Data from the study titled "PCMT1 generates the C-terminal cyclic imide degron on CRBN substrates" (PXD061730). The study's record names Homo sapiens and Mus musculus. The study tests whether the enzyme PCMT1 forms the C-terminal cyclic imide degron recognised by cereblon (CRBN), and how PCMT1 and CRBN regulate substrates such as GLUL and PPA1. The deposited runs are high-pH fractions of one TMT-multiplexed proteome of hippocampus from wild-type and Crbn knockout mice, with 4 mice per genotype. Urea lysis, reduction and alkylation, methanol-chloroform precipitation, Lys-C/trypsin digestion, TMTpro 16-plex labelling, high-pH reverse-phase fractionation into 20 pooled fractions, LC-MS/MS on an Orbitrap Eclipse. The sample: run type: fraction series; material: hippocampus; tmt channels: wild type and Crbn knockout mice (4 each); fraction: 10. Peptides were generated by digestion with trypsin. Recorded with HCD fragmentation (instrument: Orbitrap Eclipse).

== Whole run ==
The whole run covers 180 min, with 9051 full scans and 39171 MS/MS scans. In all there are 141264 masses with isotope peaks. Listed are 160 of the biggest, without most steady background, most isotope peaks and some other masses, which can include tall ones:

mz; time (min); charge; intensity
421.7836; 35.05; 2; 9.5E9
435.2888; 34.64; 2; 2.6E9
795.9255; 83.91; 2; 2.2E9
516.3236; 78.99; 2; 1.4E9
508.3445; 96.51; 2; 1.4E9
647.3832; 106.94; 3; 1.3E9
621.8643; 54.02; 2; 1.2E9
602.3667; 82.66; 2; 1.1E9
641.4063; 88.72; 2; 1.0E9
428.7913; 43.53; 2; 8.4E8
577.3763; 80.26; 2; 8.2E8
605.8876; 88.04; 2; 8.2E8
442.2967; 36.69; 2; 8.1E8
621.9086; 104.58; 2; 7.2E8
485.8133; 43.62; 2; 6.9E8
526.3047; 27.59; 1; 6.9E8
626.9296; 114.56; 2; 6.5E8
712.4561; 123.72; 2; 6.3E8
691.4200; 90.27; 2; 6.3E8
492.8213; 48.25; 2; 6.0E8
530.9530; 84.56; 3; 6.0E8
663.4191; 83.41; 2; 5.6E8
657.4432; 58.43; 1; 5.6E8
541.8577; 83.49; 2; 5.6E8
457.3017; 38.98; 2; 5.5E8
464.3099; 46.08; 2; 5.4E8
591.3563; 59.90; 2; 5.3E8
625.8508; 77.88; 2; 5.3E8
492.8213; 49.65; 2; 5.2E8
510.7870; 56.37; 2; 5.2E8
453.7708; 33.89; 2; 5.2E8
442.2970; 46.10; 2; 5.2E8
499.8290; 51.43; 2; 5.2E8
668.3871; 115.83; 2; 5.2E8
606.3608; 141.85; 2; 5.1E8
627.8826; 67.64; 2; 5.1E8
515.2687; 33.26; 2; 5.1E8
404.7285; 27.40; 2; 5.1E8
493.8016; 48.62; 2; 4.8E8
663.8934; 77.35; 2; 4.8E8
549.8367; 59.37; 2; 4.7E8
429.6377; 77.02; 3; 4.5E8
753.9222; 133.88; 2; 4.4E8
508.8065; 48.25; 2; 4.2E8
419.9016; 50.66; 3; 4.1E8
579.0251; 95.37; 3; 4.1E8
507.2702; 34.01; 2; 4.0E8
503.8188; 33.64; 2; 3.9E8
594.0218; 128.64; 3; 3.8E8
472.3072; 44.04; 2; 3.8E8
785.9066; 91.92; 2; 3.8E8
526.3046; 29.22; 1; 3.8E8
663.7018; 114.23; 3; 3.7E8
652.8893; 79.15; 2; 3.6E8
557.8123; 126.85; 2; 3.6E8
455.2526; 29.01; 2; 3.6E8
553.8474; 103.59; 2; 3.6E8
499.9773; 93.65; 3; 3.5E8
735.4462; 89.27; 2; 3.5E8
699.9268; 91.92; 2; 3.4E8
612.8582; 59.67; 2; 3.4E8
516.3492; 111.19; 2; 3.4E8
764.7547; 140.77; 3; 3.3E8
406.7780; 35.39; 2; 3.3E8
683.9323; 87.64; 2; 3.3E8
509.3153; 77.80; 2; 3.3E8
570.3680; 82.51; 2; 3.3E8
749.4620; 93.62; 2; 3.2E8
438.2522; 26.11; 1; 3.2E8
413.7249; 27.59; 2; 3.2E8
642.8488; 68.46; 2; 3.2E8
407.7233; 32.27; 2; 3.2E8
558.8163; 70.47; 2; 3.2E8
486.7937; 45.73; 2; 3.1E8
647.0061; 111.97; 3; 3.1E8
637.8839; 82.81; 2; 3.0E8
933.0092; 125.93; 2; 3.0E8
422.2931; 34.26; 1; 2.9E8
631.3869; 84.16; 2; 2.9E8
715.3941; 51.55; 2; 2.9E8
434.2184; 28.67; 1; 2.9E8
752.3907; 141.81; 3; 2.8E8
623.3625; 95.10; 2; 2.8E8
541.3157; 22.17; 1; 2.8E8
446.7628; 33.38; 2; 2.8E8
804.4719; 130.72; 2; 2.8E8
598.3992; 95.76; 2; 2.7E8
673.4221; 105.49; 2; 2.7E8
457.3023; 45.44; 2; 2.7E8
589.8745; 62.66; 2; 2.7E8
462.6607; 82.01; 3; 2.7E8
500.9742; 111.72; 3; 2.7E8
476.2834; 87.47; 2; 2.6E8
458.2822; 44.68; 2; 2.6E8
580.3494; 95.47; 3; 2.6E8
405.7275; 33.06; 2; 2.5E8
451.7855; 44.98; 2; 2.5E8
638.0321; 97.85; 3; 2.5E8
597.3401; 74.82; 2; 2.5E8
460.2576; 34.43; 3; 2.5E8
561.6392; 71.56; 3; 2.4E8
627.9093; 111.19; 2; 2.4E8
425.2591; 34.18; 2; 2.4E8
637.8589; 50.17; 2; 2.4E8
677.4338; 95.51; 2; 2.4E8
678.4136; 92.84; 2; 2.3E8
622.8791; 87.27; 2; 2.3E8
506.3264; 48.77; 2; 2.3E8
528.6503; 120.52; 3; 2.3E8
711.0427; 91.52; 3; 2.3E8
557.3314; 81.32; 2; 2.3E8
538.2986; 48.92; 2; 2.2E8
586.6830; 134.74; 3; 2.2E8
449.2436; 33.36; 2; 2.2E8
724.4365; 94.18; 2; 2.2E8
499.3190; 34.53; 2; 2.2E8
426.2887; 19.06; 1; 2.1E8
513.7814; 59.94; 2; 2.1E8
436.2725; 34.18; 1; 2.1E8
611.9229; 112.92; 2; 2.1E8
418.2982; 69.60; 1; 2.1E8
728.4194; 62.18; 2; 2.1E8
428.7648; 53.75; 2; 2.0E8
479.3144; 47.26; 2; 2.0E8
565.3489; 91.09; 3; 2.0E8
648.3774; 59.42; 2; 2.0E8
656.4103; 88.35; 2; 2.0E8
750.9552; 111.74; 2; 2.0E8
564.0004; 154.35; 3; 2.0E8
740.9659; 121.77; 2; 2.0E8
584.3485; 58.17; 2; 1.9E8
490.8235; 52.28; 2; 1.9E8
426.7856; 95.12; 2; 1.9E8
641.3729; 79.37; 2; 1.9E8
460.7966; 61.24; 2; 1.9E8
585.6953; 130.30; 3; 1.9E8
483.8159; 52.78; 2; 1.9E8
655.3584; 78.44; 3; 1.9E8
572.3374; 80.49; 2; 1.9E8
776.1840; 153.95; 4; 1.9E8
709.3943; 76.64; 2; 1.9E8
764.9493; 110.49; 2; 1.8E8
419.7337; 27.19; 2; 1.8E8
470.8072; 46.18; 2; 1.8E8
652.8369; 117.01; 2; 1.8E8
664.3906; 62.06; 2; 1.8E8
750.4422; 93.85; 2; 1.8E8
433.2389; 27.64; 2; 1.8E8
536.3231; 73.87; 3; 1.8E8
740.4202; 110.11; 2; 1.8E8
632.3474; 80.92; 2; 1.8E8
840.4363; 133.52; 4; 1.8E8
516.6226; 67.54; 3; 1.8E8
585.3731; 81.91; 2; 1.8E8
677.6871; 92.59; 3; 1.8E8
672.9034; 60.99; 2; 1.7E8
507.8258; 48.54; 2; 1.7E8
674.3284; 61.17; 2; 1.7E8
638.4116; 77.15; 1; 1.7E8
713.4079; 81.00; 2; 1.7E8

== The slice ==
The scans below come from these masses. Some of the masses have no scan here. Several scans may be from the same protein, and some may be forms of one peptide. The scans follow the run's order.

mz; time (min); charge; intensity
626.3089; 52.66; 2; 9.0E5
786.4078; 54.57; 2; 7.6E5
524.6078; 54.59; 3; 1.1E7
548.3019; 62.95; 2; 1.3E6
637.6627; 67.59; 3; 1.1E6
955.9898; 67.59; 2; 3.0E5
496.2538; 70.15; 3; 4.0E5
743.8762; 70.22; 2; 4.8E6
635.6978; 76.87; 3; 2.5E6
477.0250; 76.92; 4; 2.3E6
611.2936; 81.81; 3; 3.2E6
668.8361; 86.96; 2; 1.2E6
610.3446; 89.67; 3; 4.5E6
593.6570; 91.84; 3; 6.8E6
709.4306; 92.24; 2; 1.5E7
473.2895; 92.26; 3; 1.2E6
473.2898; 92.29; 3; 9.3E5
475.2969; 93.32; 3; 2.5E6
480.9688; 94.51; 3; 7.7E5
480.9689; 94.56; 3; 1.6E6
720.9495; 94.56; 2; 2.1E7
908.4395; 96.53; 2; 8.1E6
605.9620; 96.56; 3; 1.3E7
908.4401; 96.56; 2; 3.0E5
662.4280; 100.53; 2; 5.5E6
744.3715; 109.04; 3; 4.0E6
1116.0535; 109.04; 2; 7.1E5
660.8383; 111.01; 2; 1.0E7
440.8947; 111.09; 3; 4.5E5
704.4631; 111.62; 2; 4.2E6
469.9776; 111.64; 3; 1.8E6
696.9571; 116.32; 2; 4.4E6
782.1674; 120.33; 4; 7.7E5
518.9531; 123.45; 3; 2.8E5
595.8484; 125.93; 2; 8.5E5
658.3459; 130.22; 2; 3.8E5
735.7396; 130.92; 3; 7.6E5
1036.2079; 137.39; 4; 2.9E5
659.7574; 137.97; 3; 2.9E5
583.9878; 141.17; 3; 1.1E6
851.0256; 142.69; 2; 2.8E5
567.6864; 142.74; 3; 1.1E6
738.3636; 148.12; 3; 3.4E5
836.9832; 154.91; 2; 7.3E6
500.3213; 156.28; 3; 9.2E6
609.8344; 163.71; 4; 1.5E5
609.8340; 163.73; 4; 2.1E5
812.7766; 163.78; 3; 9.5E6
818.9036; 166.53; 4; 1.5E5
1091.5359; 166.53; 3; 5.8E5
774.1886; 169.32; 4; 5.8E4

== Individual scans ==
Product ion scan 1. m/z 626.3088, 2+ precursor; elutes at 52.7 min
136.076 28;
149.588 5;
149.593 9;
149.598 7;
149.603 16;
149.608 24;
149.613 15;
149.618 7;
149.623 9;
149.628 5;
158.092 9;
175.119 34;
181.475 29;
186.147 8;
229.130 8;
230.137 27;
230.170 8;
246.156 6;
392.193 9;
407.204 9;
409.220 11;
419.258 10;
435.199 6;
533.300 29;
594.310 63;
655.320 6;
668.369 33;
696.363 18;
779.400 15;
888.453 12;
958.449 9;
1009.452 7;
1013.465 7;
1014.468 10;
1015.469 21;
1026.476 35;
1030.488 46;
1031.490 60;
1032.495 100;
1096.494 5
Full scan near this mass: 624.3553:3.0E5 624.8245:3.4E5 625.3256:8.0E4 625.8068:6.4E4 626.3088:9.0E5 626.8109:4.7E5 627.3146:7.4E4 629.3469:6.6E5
Proposed peptides:
1. (+304.21)-NNYM(+15.99)YAR	0.99
Protein: Neuronal pentraxin receptor (Nptxr, Q99J85)
Identified fragments: 175.119: y1, 246.156: y2, 409.220: y3, 419.258: b1, 533.300: b2, 696.363: b3, 158.092: y1-NH3, 229.130: y2-NH3, 392.193: y3-NH3, 655.320: y5-CH4SO, 779.400: b4-CH4SO, 668.369: a3, 594.310: p-CH4SO^2, 136.076: immonium Y

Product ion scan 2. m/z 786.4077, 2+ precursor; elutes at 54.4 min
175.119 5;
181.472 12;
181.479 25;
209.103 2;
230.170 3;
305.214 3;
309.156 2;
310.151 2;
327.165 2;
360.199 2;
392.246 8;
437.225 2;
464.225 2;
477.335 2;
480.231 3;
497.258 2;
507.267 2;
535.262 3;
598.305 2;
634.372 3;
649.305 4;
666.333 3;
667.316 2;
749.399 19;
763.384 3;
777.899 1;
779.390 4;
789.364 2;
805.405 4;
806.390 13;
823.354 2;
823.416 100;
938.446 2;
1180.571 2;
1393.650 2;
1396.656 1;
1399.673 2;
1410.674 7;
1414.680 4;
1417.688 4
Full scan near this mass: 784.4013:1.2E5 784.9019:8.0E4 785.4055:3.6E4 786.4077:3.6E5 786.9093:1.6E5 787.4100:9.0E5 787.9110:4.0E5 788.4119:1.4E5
Proposed peptides:
1. (+304.21)-SLEDPQTHANR	0.99
Protein: Heat shock protein HSP 90-alpha (Hsp90aa1, P07901)
Identified fragments: 175.119: y1, 360.199: y3, 497.258: y4, 598.305: y5, 823.416: y7, 938.446: y8, 1180.571: y10, 392.246: b1, 634.372: b3, 749.399: b4, 480.231: y4-NH3, 805.405: y7-H2O, 806.390: y7-NH3, 477.335: a2, 777.899: p-NH3^2, 209.103: internal HA, 309.156: internal PQT-H2O, 310.151: internal THA, 327.165: internal PQT, 464.225: internal PQTH, 535.262: internal PQTHA, 649.305: internal PQTHAN, 305.214: intact tag

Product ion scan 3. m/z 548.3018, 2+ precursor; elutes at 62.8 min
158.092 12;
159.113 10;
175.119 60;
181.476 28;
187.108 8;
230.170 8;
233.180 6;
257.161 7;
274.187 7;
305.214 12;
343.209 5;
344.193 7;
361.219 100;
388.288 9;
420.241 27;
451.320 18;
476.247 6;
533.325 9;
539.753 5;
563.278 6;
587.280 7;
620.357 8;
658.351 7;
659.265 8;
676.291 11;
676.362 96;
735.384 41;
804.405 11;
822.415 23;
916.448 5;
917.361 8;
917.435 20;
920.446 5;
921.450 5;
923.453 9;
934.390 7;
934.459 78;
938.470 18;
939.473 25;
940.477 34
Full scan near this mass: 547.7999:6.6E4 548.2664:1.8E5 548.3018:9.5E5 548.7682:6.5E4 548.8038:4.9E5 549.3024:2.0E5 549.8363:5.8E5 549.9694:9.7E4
Proposed peptides:
1. (+304.21)-DLSDSVR	0.99
Protein: Electroneutral sodium bicarbonate exchanger 1 (Slc4a8, Q8JZR6) (or a close relative)
Identified fragments: 175.119: y1, 274.187: y2, 361.219: y3, 476.247: y4, 563.278: y5, 676.362: y6, 420.241: b1, 533.325: b2, 620.357: b3, 735.384: b4, 822.415: b5, 158.092: y1-NH3, 257.161: y2-NH3, 343.209: y3-H2O, 344.193: y3-NH3, 658.351: y6-H2O, 804.405: b5-H2O, 159.113: internal SV-CO, 187.108: internal SV, 305.214: intact tag

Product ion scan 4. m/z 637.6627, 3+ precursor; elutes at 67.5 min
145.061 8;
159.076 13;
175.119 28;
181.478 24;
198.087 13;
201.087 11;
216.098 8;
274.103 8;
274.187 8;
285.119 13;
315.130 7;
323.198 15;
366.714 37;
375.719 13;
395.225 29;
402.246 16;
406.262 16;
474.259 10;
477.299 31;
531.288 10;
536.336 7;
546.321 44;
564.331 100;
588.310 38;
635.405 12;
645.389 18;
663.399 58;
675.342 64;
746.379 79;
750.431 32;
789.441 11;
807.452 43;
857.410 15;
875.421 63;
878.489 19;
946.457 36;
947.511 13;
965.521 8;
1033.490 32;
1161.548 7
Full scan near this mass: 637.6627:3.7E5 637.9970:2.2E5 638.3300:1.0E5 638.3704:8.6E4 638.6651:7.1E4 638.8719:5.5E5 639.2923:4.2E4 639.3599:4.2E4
Proposed peptides:
1. (+304.21)-TASVSGASAEASGEQVR	0.99
Protein: Centrosomal protein of 170 kDa protein B (Cep170b, Q80U49)
Identified fragments: 175.119: y1, 274.187: y2, 402.246: y3, 531.288: y4, 588.310: y5, 675.342: y6, 746.379: y7, 875.421: y8, 946.457: y9, 1033.490: y10, 1161.548: y12, 406.262: b1, 477.299: b2, 564.331: b3, 663.399: b4, 750.431: b5, 807.452: b6, 878.489: b7, 965.521: b8, 857.410: y8-H2O, 546.321: b3-H2O, 645.389: b4-H2O, 789.441: b6-H2O, 947.511: b8-H2O, 536.336: a3, 635.405: a4, 145.061: internal SG, 159.076: internal AS, 198.087: internal SGA-H2O, 201.087: internal AE, 216.098: internal SGA, 274.103: internal SGE, 315.130: internal GEQ

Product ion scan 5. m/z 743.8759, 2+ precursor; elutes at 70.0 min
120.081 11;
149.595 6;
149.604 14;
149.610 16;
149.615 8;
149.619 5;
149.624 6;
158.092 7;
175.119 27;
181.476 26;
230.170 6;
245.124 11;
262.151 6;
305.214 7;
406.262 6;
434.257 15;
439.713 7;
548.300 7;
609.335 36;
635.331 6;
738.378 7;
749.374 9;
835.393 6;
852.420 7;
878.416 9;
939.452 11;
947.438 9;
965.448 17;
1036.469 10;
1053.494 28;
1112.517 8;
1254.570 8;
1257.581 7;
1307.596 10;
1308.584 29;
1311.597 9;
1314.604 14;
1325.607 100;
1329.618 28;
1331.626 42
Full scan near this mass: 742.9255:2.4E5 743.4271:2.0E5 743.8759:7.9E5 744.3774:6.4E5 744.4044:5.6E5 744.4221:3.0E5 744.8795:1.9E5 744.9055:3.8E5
Proposed peptides:
1. (+304.21)-ENSNESFISR	0.99
Protein: Rabankyrin-5 (Ankfy1, Q810B6)
Identified fragments: 175.119: y1, 262.151: y2, 609.335: y5, 738.378: y6, 852.420: y7, 939.452: y8, 1053.494: y9, 434.257: b1, 548.300: b2, 635.331: b3, 749.374: b4, 878.416: b5, 965.448: b6, 1112.517: b7, 158.092: y1-NH3, 245.124: y2-NH3, 835.393: y7-NH3, 1036.469: y9-NH3, 947.438: b6-H2O, 406.262: a1, 120.081: immonium F, 305.214: intact tag

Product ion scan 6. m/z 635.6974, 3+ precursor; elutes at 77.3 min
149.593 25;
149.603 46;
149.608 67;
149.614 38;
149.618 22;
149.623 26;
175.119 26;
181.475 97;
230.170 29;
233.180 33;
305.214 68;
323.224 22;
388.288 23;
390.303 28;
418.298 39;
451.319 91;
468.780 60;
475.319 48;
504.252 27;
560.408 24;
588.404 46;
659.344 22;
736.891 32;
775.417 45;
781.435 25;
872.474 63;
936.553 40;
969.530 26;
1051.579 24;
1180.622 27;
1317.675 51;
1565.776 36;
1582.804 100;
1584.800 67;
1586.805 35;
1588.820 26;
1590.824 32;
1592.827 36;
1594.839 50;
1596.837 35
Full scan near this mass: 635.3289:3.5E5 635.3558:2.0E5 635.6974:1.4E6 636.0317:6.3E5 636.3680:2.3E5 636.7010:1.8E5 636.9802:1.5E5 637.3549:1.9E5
Proposed peptides:
1. (+304.21)-LGIHEDSQNRK(+304.21)	0.99
Protein: Heat shock protein HSP 90-alpha (Hsp90aa1, P07901)
Identified fragments: 451.319: y1, 936.553: y5, 468.780: y5^2, 1051.579: y6, 1180.622: y7, 1317.675: y8, 659.344: y8^2, 418.298: b1, 475.319: b2, 588.404: b3, 969.530: b6, 390.303: a1, 560.408: a3, 305.214: intact tag

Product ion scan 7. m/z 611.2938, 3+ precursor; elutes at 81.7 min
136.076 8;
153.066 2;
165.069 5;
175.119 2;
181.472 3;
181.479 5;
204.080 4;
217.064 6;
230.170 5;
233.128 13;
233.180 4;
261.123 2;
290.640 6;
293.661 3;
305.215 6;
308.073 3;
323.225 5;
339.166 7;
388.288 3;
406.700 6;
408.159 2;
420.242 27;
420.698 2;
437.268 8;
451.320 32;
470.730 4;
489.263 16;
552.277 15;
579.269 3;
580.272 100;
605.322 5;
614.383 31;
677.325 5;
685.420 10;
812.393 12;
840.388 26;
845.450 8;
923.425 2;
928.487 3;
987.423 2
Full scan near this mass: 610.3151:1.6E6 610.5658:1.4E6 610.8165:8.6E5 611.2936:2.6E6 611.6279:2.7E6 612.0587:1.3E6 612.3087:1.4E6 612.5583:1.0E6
Proposed peptides:
1. (+304.21)-DC(+57.02)PYM(+15.99)C(+57.02)AYK(+304.21)	0.99
Protein: Phosphatidylinositol transfer protein alpha isoform (Pitpna, P53810)
Identified fragments: 451.320: y1, 614.383: y2, 685.420: y3, 845.450: y4, 420.242: b1, 580.272: b2, 677.325: b3, 840.388: b4, 987.423: b5, 928.487: y5-CH4SO, 923.425: b5-CH4SO, 552.277: a2, 812.393: a4, 233.128: internal PY-CO, 261.123: internal PY, 308.073: internal M(+15.99)C(+57.02), 408.159: internal PYM(+15.99), 136.076: immonium Y, 305.215: intact tag

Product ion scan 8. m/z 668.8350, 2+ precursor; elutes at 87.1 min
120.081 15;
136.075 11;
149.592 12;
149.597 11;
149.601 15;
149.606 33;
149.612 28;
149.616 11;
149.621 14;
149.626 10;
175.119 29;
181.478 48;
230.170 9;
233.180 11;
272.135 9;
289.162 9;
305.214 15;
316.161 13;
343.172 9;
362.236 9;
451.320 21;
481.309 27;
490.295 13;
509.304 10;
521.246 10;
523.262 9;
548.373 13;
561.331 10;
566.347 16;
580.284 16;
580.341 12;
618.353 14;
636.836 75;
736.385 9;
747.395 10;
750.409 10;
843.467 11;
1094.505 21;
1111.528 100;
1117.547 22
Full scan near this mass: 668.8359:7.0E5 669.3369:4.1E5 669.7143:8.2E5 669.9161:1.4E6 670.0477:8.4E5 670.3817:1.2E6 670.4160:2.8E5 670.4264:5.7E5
Proposed peptides:
1. (+304.21)-GFASM(+15.99)FSNR	0.99
Protein: Acyl-coenzyme A thioesterase 11 (Acot11, Q8VHQ9)
Identified fragments: 175.119: y1, 289.162: y2, 523.262: y4, 362.236: b1, 509.304: b2, 580.341: b3, 272.135: y2-NH3, 750.409: b5-CH4SO, 481.309: a2, 636.836: p-CH4SO^2, 120.081: immonium F, 305.214: intact tag

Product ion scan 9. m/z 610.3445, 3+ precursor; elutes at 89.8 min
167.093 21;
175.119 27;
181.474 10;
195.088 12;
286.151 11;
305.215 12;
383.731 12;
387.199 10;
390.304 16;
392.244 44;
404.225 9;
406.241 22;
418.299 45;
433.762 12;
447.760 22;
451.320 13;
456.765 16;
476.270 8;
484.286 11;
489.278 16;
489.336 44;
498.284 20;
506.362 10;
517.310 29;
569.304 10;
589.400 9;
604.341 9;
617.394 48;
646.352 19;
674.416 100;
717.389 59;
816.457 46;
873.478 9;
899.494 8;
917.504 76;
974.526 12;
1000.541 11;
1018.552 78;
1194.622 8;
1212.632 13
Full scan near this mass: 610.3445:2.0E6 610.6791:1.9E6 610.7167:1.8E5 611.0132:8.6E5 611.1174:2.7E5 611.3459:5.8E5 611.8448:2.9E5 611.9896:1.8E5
Proposed peptides:
1. (+304.21)-LAQGHTTVAELTQR	0.99
Protein: Plectin (Plec, Q9QXS1)
Identified fragments: 175.119: y1, 404.225: y3, 517.310: y4, 646.352: y5, 717.389: y6, 816.457: y7, 917.504: y8, 1018.552: y9, 1212.632: y11, 418.299: b1, 489.336: b2, 617.394: b3, 674.416: b4, 406.241: b5^2, 456.765: b6^2, 286.151: y2-NH3, 387.199: y3-NH3, 899.494: y8-H2O, 1000.541: y9-H2O, 569.304: y10-H2O^2, 1194.622: y11-H2O, 447.760: b6-H2O^2, 498.284: b7-H2O^2, 390.304: a1, 589.400: a3, 604.341: p-H2O^3, 167.093: internal GH-CO, 195.088: internal GH, 305.215: intact tag

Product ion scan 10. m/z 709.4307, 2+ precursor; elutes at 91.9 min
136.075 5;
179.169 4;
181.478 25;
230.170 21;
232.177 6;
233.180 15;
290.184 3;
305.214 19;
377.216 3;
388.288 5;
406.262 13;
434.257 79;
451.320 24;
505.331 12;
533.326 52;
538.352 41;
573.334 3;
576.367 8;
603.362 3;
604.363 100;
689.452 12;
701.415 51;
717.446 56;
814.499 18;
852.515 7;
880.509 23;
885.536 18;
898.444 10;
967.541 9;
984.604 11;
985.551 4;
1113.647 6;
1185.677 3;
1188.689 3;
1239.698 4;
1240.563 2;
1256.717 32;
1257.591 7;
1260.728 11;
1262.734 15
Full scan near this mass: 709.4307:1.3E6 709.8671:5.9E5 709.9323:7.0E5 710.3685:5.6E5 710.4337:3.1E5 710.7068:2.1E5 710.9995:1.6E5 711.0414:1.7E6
Proposed peptides:
1. (+304.21)-EVAIYSK(+304.21)	0.99
Protein: Guanine nucleotide-binding protein subunit beta-5 (Gnb5, P62881)
Identified fragments: 451.320: y1, 538.352: y2, 701.415: y3, 814.499: y4, 885.536: y5, 984.604: y6, 434.257: b1, 533.326: b2, 604.363: b3, 717.446: b4, 880.509: b5, 967.541: b6, 406.262: a1, 505.331: a2, 576.367: a3, 689.452: a4, 852.515: a5, 136.075: immonium Y, 305.214: intact tag

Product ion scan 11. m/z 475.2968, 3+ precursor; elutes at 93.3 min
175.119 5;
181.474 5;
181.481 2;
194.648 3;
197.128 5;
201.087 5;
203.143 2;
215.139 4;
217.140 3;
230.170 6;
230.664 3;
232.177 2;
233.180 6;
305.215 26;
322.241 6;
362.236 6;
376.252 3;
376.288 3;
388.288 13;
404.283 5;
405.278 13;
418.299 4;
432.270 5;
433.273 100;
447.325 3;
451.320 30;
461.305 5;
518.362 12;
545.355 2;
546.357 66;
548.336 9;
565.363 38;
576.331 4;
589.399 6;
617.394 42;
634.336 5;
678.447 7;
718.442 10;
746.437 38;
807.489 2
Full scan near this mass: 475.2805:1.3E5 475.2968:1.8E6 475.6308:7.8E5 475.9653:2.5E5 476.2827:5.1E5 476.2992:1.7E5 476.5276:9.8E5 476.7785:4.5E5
Proposed peptides:
1. (+304.21)-QLAELNK(+304.21)	0.50
2. (+304.21)-QLAEINK(+304.21)	0.50
The sequence fits with Ile and with Leu.
Protein: E3 ubiquitin-protein ligase DZIP3 (Dzip3, Q7TPV2) (or a close relative)
Identified fragments under the best match: 451.320: y1, 565.363: y2, 678.447: y3, 807.489: y4, 433.273: b1, 546.357: b2, 617.394: b3, 746.437: b4, 548.336: y2-NH3, 405.278: a1, 518.362: a2, 589.399: a3, 718.442: a4, 201.087: internal AE, 305.215: intact tag

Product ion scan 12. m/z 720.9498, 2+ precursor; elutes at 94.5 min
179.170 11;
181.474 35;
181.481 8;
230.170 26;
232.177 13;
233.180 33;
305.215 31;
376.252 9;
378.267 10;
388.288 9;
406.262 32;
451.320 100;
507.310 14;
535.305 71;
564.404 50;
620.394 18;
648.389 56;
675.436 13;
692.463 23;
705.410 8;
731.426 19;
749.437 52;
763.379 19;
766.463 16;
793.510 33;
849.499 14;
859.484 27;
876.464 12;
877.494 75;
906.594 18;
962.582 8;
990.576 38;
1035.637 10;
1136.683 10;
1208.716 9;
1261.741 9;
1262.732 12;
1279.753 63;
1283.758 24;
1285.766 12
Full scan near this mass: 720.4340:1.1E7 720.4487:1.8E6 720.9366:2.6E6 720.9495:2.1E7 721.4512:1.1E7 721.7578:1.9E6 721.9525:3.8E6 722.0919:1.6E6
Proposed peptides:
1. (+304.21)-TELTQIK(+304.21)	0.99
Protein: RNA-binding protein Raly (RALY, Q9UKM9, Homo sapiens)
Identified fragments: 451.320: y1, 564.404: y2, 692.463: y3, 793.510: y4, 906.594: y5, 1035.637: y6, 406.262: b1, 535.305: b2, 648.389: b3, 749.437: b4, 877.494: b5, 990.576: b6, 675.436: y3-NH3, 731.426: b4-H2O, 859.484: b5-H2O, 378.267: a1, 507.310: a2, 620.394: a3, 849.499: a5, 962.582: a6, 305.215: intact tag

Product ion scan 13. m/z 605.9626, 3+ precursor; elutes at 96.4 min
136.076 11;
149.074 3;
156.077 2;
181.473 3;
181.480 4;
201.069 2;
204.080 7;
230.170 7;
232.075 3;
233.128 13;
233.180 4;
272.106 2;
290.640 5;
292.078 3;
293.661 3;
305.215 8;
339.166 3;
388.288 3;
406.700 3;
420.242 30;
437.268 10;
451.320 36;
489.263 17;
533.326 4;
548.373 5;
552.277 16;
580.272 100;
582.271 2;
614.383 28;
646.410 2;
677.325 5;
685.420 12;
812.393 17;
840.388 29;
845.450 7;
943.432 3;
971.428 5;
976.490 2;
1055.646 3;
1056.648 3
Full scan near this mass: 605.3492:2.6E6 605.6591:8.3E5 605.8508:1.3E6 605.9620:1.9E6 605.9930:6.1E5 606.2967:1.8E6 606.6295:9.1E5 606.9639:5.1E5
Relative to scan 7, the neutral mass is about 15.99 Da lighter. Recurring here: scan 7's b1, b2, b3, b4, y1, y2, y3 and y4. Moved by the same mass: that scan's b5 to 971.428.
Proposed peptides:
1. (+304.21)-DC(+57.02)PYMC(+57.02)AYK(+304.21)	0.99
Protein: Phosphatidylinositol transfer protein alpha isoform (Pitpna, P53810)
Identified fragments: 451.320: y1, 614.383: y2, 685.420: y3, 845.450: y4, 976.490: y5, 420.242: b1, 580.272: b2, 677.325: b3, 840.388: b4, 971.428: b5, 552.277: a2, 812.393: a4, 943.432: a5, 204.080: internal C(+57.02)A-CO, 232.075: internal C(+57.02)A, 292.078: internal MC(+57.02), 136.076: immonium Y, 305.215: intact tag

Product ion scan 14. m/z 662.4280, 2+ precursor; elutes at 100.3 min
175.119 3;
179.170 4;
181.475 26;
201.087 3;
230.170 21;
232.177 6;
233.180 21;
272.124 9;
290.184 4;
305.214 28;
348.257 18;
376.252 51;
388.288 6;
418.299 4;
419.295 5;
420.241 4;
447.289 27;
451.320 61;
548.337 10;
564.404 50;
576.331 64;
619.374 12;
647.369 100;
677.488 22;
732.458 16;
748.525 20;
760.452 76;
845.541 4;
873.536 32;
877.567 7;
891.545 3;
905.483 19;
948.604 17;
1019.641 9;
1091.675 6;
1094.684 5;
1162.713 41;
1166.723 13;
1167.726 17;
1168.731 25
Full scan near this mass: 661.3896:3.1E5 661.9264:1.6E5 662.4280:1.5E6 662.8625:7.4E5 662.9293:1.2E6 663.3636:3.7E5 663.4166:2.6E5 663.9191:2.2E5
Proposed peptides:
1. (+304.21)-AAEALLK(+304.21)	0.50
2. (+304.21)-AAEAILK(+304.21)	0.50
The sequence fits with Ile and with Leu.
Protein: Rabankyrin-5 (Ankfy1, Q810B6) (or a close relative)
Identified fragments under the best match: 451.320: y1, 564.404: y2, 677.488: y3, 748.525: y4, 877.567: y5, 948.604: y6, 376.252: b1, 447.289: b2, 576.331: b3, 647.369: b4, 760.452: b5, 873.536: b6, 348.257: a1, 419.295: a2, 548.337: a3, 619.374: a4, 732.458: a5, 845.541: a6, 201.087: internal AE, 272.124: internal AEA, 305.214: intact tag

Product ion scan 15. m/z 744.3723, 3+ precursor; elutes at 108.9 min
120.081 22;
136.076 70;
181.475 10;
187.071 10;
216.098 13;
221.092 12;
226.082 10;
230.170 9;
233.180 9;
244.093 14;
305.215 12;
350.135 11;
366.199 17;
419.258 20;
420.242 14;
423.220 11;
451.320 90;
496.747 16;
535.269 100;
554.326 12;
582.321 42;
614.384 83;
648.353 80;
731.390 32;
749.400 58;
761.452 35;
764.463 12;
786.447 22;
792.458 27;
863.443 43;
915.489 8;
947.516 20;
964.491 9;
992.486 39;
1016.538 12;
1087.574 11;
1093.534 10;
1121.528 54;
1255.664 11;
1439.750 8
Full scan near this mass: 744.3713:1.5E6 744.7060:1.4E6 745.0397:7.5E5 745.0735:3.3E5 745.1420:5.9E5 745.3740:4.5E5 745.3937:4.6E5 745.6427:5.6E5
Proposed peptides:
1. (+304.21)-DDITNEEYGEFYK(+304.21)	0.99
Protein: Heat shock protein HSP 90-alpha (Hsp90aa1, P07901)
Identified fragments: 451.320: y1, 614.384: y2, 761.452: y3, 947.516: y5, 420.242: b1, 535.269: b2, 648.353: b3, 749.400: b4, 863.443: b5, 992.486: b6, 1121.528: b7, 731.390: b4-H2O, 964.491: a6, 1093.534: a7, 187.071: internal GE, 216.098: internal TN, 221.092: internal YG, 226.082: internal NE-H2O, 244.093: internal NE, 350.135: internal EYG, 120.081: immonium F, 136.076: immonium Y, 305.215: intact tag

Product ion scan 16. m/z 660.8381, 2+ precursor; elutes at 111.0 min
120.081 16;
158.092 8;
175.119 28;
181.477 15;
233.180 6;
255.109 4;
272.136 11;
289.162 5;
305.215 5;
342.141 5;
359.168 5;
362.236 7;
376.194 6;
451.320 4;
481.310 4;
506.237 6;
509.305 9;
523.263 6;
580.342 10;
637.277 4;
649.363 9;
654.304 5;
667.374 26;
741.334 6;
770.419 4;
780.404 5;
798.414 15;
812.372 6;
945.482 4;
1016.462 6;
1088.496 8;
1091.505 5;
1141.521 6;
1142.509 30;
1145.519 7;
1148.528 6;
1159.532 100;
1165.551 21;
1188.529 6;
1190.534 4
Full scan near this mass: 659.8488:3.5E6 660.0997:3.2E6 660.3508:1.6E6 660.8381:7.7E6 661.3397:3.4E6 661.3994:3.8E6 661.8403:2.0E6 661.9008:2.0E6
Relative to scan 8, this peptide measures about 15.99 Da lighter. Recurring here: that scan's b1, b2, b3, y1, y2 and y4.
Proposed peptides:
1. (+304.21)-GFASMFSNR	0.99
Protein: Acyl-coenzyme A thioesterase 11 (Acot11, Q8VHQ9)
Identified fragments: 175.119: y1, 289.162: y2, 376.194: y3, 523.263: y4, 654.304: y5, 741.334: y6, 812.372: y7, 362.236: b1, 509.305: b2, 580.342: b3, 667.374: b4, 798.414: b5, 945.482: b6, 158.092: y1-NH3, 272.136: y2-NH3, 359.168: y3-NH3, 506.237: y4-NH3, 637.277: y5-NH3, 649.363: b4-H2O, 780.404: b5-H2O, 481.310: a2, 770.419: a5, 120.081: immonium F, 305.215: intact tag

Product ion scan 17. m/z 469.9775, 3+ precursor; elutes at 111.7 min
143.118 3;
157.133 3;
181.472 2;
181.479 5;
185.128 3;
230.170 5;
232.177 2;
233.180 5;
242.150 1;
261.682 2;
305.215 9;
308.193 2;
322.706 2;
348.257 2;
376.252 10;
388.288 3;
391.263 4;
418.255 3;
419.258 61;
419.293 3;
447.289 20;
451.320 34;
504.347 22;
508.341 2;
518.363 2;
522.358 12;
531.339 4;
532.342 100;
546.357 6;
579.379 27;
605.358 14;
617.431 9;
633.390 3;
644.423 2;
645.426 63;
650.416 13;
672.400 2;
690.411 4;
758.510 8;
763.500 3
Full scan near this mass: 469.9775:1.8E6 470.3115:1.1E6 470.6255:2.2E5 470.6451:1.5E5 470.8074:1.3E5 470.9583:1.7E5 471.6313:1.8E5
Proposed peptides:
1. (+304.21)-NLLLAGAK(+304.21)	0.99
Protein: Rabankyrin-5 (Ankfy1, Q810B6)
Identified fragments: 451.320: y1, 522.358: y2, 261.682: y2^2, 579.379: y3, 650.416: y4, 763.500: y5, 419.258: b1, 532.342: b2, 645.426: b3, 758.510: b4, 633.390: y4-NH3, 391.263: a1, 504.347: a2, 617.431: a3, 157.133: internal LA-CO, 185.128: internal LA, 242.150: internal LAG, 305.215: intact tag

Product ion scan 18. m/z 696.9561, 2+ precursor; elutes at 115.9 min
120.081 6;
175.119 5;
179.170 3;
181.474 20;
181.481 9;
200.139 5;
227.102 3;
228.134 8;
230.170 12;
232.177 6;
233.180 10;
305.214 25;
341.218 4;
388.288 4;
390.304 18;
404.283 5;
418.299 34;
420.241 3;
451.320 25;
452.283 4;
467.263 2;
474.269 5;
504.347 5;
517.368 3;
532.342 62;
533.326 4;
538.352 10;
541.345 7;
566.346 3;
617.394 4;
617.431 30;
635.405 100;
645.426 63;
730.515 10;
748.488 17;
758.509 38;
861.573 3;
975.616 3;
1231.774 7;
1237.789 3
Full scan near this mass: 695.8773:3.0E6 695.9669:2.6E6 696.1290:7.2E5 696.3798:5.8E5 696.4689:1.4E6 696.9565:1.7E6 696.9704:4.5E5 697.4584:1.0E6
Proposed peptides:
1. (+304.21)-INLIPSK(+304.21)	0.70
2. (+304.21)-LNILPSK(+304.21)	0.25
The sequence fits with Ile and with Leu.
Protein: Heat shock protein HSP 90-alpha (Hsp90aa1, P07901) (or a close relative)
Identified fragments under the best match: 451.320: y1, 538.352: y2, 635.405: y3, 748.488: y4, 861.573: y5, 975.616: y6, 418.299: b1, 532.342: b2, 645.426: b3, 758.509: b4, 617.394: y3-H2O, 390.304: a1, 504.347: a2, 617.431: a3, 730.515: a4, 200.139: internal NL-CO, 228.134: internal NL, 341.218: internal NLI, 305.214: intact tag

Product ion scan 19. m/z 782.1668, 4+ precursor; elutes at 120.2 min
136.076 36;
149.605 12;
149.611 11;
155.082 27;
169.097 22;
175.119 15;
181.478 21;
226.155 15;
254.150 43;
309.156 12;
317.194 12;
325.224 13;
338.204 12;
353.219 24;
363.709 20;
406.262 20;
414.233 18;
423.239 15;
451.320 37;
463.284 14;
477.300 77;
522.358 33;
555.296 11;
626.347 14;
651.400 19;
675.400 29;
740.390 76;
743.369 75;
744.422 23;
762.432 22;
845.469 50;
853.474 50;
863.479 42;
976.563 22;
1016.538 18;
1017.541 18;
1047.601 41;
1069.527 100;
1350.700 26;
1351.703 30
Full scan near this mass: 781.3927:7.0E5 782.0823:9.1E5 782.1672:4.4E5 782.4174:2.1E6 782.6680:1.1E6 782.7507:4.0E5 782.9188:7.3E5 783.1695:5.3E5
Proposed peptides:
1. (+304.21)-TAPTSTIAPGVVMASSPALPTQPAEEAAR	0.90
Protein: Cyclic AMP-responsive element-binding protein 1 (Creb1, Q01147)
Identified fragments: 175.119: y1, 317.194: y3, 743.369: y7, 1069.527: y10, 1350.700: y13, 406.262: b1, 477.300: b2, 675.400: b4, 762.432: b5, 863.479: b6, 976.563: b7, 1047.601: b8, 1351.703: y28-H2O^2, 744.422: b5-H2O, 845.469: b6-H2O, 155.082: internal PG, 169.097: internal AP, 254.150: internal PGV, 353.219: internal PGVV, 555.296: internal PGVVMA
Probably mixed in: (+304.21)-SAYNIYVSESFQEAK(+304.21) (3+, m/z 782.08): 451.320: y1, 463.284: b2, 522.358: y2, 626.347: b3, 651.400: y3, 740.390: b4, 853.474: b5, 1016.538: b6

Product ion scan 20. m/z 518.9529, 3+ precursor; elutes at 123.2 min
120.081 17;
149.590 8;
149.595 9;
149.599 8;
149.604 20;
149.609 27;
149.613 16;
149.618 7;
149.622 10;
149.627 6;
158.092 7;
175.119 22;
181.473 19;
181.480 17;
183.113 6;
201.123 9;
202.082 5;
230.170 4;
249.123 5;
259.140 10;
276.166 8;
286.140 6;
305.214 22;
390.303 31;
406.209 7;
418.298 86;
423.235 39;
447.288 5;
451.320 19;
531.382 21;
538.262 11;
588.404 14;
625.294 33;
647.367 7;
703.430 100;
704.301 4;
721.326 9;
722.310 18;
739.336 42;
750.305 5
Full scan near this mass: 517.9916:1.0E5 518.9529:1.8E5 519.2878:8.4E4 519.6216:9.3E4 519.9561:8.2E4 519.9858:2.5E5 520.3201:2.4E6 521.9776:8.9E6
Proposed peptides:
1. (+304.21)-ILGDINSDFTR	0.99
Protein: Vacuolar fusion protein CCZ1 homolog (Ccz1, Q8C1Y8)
Identified fragments: 175.119: y1, 276.166: y2, 423.235: y3, 538.262: y4, 625.294: y5, 739.336: y6, 418.298: b1, 531.382: b2, 588.404: b3, 703.430: b4, 158.092: y1-NH3, 259.140: y2-NH3, 406.209: y3-NH3, 721.326: y6-H2O, 722.310: y6-NH3, 390.303: a1, 202.082: internal NS, 249.123: internal FT, 286.140: internal LGD, 120.081: immonium F, 305.214: intact tag

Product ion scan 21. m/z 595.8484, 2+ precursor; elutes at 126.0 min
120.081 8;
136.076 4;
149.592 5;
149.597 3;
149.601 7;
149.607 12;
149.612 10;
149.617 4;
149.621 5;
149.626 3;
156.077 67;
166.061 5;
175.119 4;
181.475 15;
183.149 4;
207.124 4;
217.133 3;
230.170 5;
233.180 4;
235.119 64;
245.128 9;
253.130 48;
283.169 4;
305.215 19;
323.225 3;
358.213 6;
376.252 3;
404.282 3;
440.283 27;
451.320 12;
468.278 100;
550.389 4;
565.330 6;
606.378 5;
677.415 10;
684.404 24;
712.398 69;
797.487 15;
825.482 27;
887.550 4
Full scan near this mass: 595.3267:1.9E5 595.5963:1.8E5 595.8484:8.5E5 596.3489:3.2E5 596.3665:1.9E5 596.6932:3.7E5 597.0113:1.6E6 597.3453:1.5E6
Proposed peptides:
1. (+304.21)-YPFILPH	0.98
Protein: Malignant T-cell-amplified sequence 1 (Mcts1, Q9DB27) (or a close relative)
Identified fragments: 156.077: y1, 253.130: y2, 468.278: b1, 565.330: b2, 712.398: b3, 825.482: b4, 235.119: y2-H2O, 440.283: a1, 684.404: a3, 797.487: a4, 217.133: internal PF-CO, 245.128: internal PF, 358.213: internal PFI, 120.081: immonium F, 136.076: immonium Y, 305.215: intact tag

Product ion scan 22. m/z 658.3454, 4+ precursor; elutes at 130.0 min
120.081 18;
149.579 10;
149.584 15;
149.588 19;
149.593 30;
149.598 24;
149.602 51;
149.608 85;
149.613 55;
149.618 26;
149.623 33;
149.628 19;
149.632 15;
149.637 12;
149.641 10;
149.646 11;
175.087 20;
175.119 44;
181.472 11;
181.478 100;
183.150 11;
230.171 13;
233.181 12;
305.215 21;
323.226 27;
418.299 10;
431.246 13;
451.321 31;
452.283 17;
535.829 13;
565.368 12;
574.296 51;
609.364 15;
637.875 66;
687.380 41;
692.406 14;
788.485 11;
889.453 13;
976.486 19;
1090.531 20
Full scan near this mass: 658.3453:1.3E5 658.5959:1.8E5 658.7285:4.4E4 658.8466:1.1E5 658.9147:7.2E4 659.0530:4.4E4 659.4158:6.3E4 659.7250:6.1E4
Proposed peptides: no peptide assigned

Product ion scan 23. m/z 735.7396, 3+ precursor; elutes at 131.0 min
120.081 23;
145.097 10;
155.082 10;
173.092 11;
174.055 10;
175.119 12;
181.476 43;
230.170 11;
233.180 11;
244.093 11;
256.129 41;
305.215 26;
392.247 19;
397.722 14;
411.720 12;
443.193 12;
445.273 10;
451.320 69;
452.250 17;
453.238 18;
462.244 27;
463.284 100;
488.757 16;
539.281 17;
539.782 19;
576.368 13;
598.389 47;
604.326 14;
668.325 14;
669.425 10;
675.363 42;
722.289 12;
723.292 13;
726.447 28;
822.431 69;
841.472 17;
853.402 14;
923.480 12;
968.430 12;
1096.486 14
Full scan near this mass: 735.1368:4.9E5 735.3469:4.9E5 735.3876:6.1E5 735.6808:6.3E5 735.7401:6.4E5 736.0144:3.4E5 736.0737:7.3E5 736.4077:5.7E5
Proposed peptides:
1. (+304.21)-SAPDFTATAVVDGAFK(+304.21)	0.99
Protein: Peroxiredoxin-2 (Prdx2, Q61171)
Identified fragments: 451.320: y1, 598.389: y2, 669.425: y3, 726.447: y4, 841.472: y5, 392.247: b1, 463.284: b2, 675.363: b4, 822.431: b5, 923.480: b6, 445.273: b2-H2O, 145.097: internal TA-CO, 155.082: internal TA-H2O, 173.092: internal TA, 244.093: internal DGA, 120.081: immonium F, 305.215: intact tag

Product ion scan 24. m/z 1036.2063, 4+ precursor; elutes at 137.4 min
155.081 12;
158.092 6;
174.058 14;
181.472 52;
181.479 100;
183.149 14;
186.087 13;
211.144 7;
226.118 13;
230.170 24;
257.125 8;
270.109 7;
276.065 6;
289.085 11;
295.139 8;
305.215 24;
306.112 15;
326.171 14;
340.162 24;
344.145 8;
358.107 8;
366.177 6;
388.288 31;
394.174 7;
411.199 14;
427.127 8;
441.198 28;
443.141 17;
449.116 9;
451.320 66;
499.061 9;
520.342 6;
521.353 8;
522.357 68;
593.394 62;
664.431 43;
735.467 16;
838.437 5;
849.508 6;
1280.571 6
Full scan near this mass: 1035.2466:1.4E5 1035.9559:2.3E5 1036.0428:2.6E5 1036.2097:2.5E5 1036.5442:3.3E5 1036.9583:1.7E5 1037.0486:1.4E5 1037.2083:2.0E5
Proposed peptides: unassigned

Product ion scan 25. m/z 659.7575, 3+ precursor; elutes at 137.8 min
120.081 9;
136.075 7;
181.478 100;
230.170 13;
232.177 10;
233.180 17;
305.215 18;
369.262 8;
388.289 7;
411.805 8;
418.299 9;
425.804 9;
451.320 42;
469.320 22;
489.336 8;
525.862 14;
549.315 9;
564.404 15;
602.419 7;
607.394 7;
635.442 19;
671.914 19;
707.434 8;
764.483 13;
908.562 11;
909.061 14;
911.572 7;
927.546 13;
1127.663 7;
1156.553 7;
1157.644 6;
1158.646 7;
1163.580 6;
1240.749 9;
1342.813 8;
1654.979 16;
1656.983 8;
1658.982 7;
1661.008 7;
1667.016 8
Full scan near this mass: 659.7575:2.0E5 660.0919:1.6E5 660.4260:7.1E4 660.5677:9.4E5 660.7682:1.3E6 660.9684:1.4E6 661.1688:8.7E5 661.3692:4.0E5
Proposed peptides:
1. (+304.21)-K(+304.21)LSIYEALK(+304.21)	0.99
Protein: Plectin (Plec, Q9QXS1)
Identified fragments: 451.320: y1, 564.404: y2, 635.442: y3, 764.483: y4, 927.546: y5, 1127.663: y7, 1240.749: y8, 369.262: b1^2, 425.804: b2^2, 469.320: b3^2, 525.862: b4^2, 607.394: b5^2, 1342.813: b6, 671.914: b6^2, 707.434: b7^2, 136.075: immonium Y, 305.215: intact tag

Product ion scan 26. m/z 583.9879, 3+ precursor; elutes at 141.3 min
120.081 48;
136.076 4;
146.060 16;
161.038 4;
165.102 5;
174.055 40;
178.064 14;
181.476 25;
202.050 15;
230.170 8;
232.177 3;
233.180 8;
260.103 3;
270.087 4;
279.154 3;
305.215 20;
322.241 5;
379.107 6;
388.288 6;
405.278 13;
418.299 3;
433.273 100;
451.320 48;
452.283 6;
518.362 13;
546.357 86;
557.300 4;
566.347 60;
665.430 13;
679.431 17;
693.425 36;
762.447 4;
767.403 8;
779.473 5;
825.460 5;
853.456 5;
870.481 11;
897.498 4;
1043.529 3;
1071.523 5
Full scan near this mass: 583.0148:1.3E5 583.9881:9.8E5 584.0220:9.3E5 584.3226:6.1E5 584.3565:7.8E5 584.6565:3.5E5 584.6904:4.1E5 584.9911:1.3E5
Proposed peptides:
1. (+304.21)-QLFC(+57.02)W(+31.99)IDK(+304.21)	0.45
2. (+304.21)-QLFC(+57.02)W(+31.99)LDK(+304.21)	0.45
The sequence fits with Ile and with Leu.
Protein: Phosphatidylinositol transfer protein alpha isoform (Pitpna, P53810) (or a close relative)
Identified fragments under the best match: 451.320: y1, 566.347: y2, 679.431: y3, 897.498: y4, 433.273: b1, 546.357: b2, 693.425: b3, 853.456: b4, 1071.523: b5, 405.278: a1, 518.362: a2, 665.430: a3, 825.460: a4, 1043.529: a5, 379.107: internal C(+57.02)W(+31.99), 120.081: immonium F, 305.215: intact tag

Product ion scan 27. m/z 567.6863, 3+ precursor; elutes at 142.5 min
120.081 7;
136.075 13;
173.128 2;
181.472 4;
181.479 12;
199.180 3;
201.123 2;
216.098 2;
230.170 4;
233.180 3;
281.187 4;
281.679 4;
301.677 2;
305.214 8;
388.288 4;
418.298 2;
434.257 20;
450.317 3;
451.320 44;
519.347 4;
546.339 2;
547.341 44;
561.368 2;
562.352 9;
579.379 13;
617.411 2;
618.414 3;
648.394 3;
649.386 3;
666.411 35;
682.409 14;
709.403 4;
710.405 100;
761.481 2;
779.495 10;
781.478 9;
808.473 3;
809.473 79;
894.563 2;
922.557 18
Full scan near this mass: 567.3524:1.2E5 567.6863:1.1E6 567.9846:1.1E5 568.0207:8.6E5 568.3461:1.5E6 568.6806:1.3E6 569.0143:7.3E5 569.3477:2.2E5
Proposed peptides:
1. (+304.21)-ELYVILSQK(+304.21)	0.99
Protein: Vacuolar fusion protein CCZ1 homolog (Ccz1, Q8C1Y8)
Identified fragments: 451.320: y1, 579.379: y2, 666.411: y3, 779.495: y4, 434.257: b1, 547.341: b2, 710.405: b3, 809.473: b4, 922.557: b5, 561.368: y2-H2O, 562.352: y2-NH3, 281.679: y2-NH3^2, 648.394: y3-H2O, 649.386: y3-NH3, 761.481: y4-H2O, 519.347: a2, 682.409: a3, 781.478: a4, 894.563: a5, 173.128: internal LS-CO, 201.123: internal LS, 216.098: internal SQ, 136.075: immonium Y, 305.214: intact tag

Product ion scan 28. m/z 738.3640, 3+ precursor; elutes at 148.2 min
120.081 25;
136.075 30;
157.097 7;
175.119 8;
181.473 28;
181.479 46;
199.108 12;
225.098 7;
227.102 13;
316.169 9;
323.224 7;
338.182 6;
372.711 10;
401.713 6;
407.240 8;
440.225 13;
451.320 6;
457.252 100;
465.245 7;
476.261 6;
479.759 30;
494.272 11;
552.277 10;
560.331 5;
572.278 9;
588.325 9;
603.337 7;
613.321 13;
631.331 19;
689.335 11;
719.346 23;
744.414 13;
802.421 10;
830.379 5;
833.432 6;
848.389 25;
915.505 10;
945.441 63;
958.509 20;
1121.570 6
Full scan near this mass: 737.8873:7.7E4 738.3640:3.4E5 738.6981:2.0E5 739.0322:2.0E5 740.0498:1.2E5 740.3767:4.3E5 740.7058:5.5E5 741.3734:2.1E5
Proposed peptides: not identified

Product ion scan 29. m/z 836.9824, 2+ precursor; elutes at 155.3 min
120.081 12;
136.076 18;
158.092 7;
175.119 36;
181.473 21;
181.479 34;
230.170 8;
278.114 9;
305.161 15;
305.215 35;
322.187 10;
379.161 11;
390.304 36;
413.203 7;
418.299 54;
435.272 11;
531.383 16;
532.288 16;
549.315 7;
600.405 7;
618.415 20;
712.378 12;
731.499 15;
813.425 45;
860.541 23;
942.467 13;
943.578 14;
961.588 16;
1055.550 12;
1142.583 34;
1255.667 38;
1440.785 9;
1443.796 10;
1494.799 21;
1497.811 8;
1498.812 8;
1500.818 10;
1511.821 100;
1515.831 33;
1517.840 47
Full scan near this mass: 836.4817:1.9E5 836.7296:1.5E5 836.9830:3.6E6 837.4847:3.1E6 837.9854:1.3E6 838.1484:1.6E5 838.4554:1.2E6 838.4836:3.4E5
Proposed peptides:
1. (+304.21)-IISLETYNLFR	0.99
Protein: Plectin (Plec, Q9QXS1)
Identified fragments: 175.119: y1, 322.187: y2, 435.272: y3, 549.315: y4, 712.378: y5, 813.425: y6, 942.467: y7, 1055.550: y8, 1142.583: y9, 1255.667: y10, 418.299: b1, 531.383: b2, 618.415: b3, 731.499: b4, 860.541: b5, 961.588: b6, 158.092: y1-NH3, 305.161: y2-NH3, 532.288: y4-NH3, 600.405: b3-H2O, 943.578: b6-H2O, 390.304: a1, 278.114: internal YN, 379.161: internal TYN, 120.081: immonium F, 136.076: immonium Y, 305.215: intact tag

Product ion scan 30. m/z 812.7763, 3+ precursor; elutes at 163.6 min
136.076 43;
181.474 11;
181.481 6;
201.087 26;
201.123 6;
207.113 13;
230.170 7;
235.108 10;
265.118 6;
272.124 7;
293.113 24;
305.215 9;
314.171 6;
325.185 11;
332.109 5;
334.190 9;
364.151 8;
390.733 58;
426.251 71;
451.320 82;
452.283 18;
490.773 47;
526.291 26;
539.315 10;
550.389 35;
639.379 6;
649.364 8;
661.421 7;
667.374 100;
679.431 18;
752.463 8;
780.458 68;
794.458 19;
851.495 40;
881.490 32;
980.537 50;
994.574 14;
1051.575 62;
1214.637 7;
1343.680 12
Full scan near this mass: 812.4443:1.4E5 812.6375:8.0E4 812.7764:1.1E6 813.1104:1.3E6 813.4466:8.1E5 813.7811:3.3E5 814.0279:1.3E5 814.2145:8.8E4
Proposed peptides:
1. (+304.21)-FSQLAEAYEVLSDEVK(+304.21)	0.99
Protein: DnaJ homolog subfamily A member 3, mitochondrial (Dnaja3, Q99M87)
Identified fragments: 451.320: y1, 550.389: y2, 679.431: y3, 794.458: y4, 881.490: y5, 994.574: y6, 452.283: b1, 539.315: b2, 667.374: b3, 780.458: b4, 851.495: b5, 980.537: b6, 1051.575: b7, 1214.637: b8, 1343.680: b9, 661.421: y3-H2O, 649.364: b3-H2O, 639.379: a3, 752.463: a4, 201.087: internal AE, 201.123: internal LS, 207.113: internal AY-CO, 235.108: internal AY, 265.118: internal YE-CO, 272.124: internal AEA, 293.113: internal YE, 314.171: internal LAE, 332.109: internal SDE, 364.151: internal EAY, 136.076: immonium Y, 305.215: intact tag

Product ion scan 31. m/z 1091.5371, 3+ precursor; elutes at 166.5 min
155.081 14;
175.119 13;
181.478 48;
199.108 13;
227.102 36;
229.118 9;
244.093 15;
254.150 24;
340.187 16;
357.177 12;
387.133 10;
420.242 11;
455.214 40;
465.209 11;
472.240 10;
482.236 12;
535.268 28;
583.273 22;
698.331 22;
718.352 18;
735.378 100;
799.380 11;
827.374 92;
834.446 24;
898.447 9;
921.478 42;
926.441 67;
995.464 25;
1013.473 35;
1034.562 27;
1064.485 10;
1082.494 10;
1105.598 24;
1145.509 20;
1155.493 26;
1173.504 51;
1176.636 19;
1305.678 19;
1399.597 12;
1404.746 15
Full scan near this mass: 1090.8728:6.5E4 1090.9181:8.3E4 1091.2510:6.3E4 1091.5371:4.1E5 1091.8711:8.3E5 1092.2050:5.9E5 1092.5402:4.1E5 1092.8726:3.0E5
Proposed peptides:
1. (+304.21)-DDYEVSC(+57.02)PELDQLVEAALSVPGVYGSR	0.99
Protein: Galactokinase (Galk1, Q9R0N0)
Identified fragments: 175.119: y1, 482.236: y4, 735.378: y7, 834.446: y8, 921.478: y9, 1034.562: y10, 1105.598: y11, 1176.636: y12, 1305.678: y13, 1404.746: y14, 420.242: b1, 535.268: b2, 698.331: b3, 827.374: b4, 926.441: b5, 1013.473: b6, 1173.504: b7, 1399.597: b9, 465.209: y4-NH3, 718.352: y7-NH3, 995.464: b6-H2O, 1155.493: b7-H2O, 799.380: a4, 898.447: a5, 1145.509: a7, 155.081: internal PG, 199.108: internal PE-CO, 227.102: internal PE, 229.118: internal EV, 244.093: internal DQ, 254.150: internal VPG, 340.187: internal PEL, 357.177: internal LDQ, 387.133: internal C(+57.02)PE, 455.214: internal PELD, 583.273: internal PELDQ

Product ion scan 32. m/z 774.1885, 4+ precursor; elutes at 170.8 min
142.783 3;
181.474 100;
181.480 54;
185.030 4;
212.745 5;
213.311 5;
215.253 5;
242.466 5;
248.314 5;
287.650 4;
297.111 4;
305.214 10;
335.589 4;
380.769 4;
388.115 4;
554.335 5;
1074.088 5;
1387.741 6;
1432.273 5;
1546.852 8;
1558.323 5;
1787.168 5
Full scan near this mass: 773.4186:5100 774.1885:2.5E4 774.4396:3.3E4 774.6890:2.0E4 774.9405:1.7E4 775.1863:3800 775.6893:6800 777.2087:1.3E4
Proposed peptides: no reliable match

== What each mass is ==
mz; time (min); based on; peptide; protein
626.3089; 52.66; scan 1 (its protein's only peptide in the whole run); (+304.21)-NNYM(+15.99)YAR; Nptxr (rests on one peptide)
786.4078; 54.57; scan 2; (+304.21)-SLEDPQTHANR; Hsp90aa1
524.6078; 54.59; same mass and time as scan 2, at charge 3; (+304.21)-SLEDPQTHANR; Hsp90aa1
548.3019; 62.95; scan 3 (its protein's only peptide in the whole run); (+304.21)-DLSDSVR; Slc4a8 (or a close relative) (rests on one peptide)
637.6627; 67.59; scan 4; (+304.21)-TASVSGASAEASGEQVR; Cep170b
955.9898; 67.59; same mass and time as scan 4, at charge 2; (+304.21)-TASVSGASAEASGEQVR; Cep170b
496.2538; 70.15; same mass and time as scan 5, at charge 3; (+304.21)-ENSNESFISR; Ankfy1
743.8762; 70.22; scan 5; (+304.21)-ENSNESFISR; Ankfy1
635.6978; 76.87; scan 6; (+304.21)-LGIHEDSQNRK(+304.21); Hsp90aa1
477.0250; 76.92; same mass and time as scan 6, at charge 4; (+304.21)-LGIHEDSQNRK(+304.21); Hsp90aa1
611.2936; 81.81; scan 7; (+304.21)-DC(+57.02)PYM(+15.99)C(+57.02)AYK(+304.21); Pitpna
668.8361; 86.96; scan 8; (+304.21)-GFASM(+15.99)FSNR; Acot11
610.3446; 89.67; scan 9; (+304.21)-LAQGHTTVAELTQR; Plec
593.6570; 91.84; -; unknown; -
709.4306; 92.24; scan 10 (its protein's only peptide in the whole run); (+304.21)-EVAIYSK(+304.21); Gnb5 (rests on one peptide)
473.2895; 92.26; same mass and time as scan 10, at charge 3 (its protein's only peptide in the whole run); (+304.21)-EVAIYSK(+304.21); Gnb5 (rests on one peptide)
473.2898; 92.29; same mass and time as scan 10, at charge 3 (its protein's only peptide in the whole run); (+304.21)-EVAIYSK(+304.21); Gnb5 (rests on one peptide)
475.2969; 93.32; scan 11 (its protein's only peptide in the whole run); (+304.21)-QLAELNK(+304.21) (I or L uncertain); Dzip3 (or a close relative) (rests on one peptide)
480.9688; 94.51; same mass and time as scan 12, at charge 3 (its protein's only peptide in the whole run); (+304.21)-TELTQIK(+304.21); RALY (rests on one peptide)
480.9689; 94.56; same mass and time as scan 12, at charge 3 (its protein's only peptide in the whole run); (+304.21)-TELTQIK(+304.21); RALY (rests on one peptide)
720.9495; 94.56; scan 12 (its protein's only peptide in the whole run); (+304.21)-TELTQIK(+304.21); RALY (rests on one peptide)
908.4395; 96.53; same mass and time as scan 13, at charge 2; (+304.21)-DC(+57.02)PYMC(+57.02)AYK(+304.21); Pitpna
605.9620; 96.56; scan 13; (+304.21)-DC(+57.02)PYMC(+57.02)AYK(+304.21); Pitpna
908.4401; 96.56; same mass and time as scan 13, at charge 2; (+304.21)-DC(+57.02)PYMC(+57.02)AYK(+304.21); Pitpna
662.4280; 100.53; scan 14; (+304.21)-AAEALLK(+304.21) (I or L uncertain); Ankfy1 (or a close relative)
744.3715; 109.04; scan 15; (+304.21)-DDITNEEYGEFYK(+304.21); Hsp90aa1
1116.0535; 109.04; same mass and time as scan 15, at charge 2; (+304.21)-DDITNEEYGEFYK(+304.21); Hsp90aa1
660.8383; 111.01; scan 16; (+304.21)-GFASMFSNR; Acot11
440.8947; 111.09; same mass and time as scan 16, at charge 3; (+304.21)-GFASMFSNR; Acot11
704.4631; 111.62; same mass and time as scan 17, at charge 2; (+304.21)-NLLLAGAK(+304.21); Ankfy1
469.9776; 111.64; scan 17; (+304.21)-NLLLAGAK(+304.21); Ankfy1
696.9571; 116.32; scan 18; (+304.21)-INLIPSK(+304.21) (I or L uncertain); Hsp90aa1 (or a close relative)
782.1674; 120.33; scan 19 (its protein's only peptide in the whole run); (+304.21)-TAPTSTIAPGVVMASSPALPTQPAEEAAR; Creb1 (rests on one peptide)
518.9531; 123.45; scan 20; (+304.21)-ILGDINSDFTR; Ccz1
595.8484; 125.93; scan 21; (+304.21)-YPFILPH; Mcts1 (or a close relative)
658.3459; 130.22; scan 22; unknown; -
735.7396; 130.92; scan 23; (+304.21)-SAPDFTATAVVDGAFK(+304.21); Prdx2
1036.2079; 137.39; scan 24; unknown; -
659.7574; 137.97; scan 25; (+304.21)-K(+304.21)LSIYEALK(+304.21); Plec
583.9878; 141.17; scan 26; (+304.21)-QLFC(+57.02)W(+31.99)IDK(+304.21) (I or L uncertain); Pitpna (or a close relative)
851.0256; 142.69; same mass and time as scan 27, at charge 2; (+304.21)-ELYVILSQK(+304.21); Ccz1
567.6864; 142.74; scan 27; (+304.21)-ELYVILSQK(+304.21); Ccz1
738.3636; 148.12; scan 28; unknown; -
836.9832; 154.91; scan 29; (+304.21)-IISLETYNLFR; Plec
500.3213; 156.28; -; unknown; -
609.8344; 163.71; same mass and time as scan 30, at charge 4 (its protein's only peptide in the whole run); (+304.21)-FSQLAEAYEVLSDEVK(+304.21); Dnaja3 (rests on one peptide)
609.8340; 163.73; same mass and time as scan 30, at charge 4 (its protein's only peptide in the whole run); (+304.21)-FSQLAEAYEVLSDEVK(+304.21); Dnaja3 (rests on one peptide)
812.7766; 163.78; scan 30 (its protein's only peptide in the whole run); (+304.21)-FSQLAEAYEVLSDEVK(+304.21); Dnaja3 (rests on one peptide)
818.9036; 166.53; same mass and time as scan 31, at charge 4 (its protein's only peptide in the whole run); (+304.21)-DDYEVSC(+57.02)PELDQLVEAALSVPGVYGSR; Galk1 (rests on one peptide)
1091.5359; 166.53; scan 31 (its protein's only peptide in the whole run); (+304.21)-DDYEVSC(+57.02)PELDQLVEAALSVPGVYGSR; Galk1 (rests on one peptide)
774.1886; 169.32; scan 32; unknown; -

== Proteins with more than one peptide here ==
- Scans 2, 6, 15 and 18: 4 peptides of Heat shock protein HSP 90-alpha (Hsp90aa1, P07901). These scans cover residues 78-84, 303-315, 448-458 and 678-688 of its 733 residues. 1 of the peptides could also come from a close relative.
- Scans 5, 14 and 17: 3 peptides of Rabankyrin-5 (Ankfy1, Q810B6). These scans cover residues 44-53, 852-858 and 924-931 of its 1169 residues. 1 of the peptides could also come from a close relative.
- Scans 7, 13 and 26: 2 peptides of Phosphatidylinositol transfer protein alpha isoform (Pitpna, P53810). These scans cover residues 187-195 and 228-235 of its 271 residues. 1 of the peptides could also come from a close relative.
- Scans 9, 25 and 29: 3 peptides of Plectin (Plec, Q9QXS1). These scans cover residues 2816-2829, 3181-3189 and 3801-3811 of its 4691 residues.
- Scans 20 and 27: 2 peptides of Vacuolar fusion protein CCZ1 homolog (Ccz1, Q8C1Y8). These scans cover residues 410-420 and 446-454 of its 480 residues.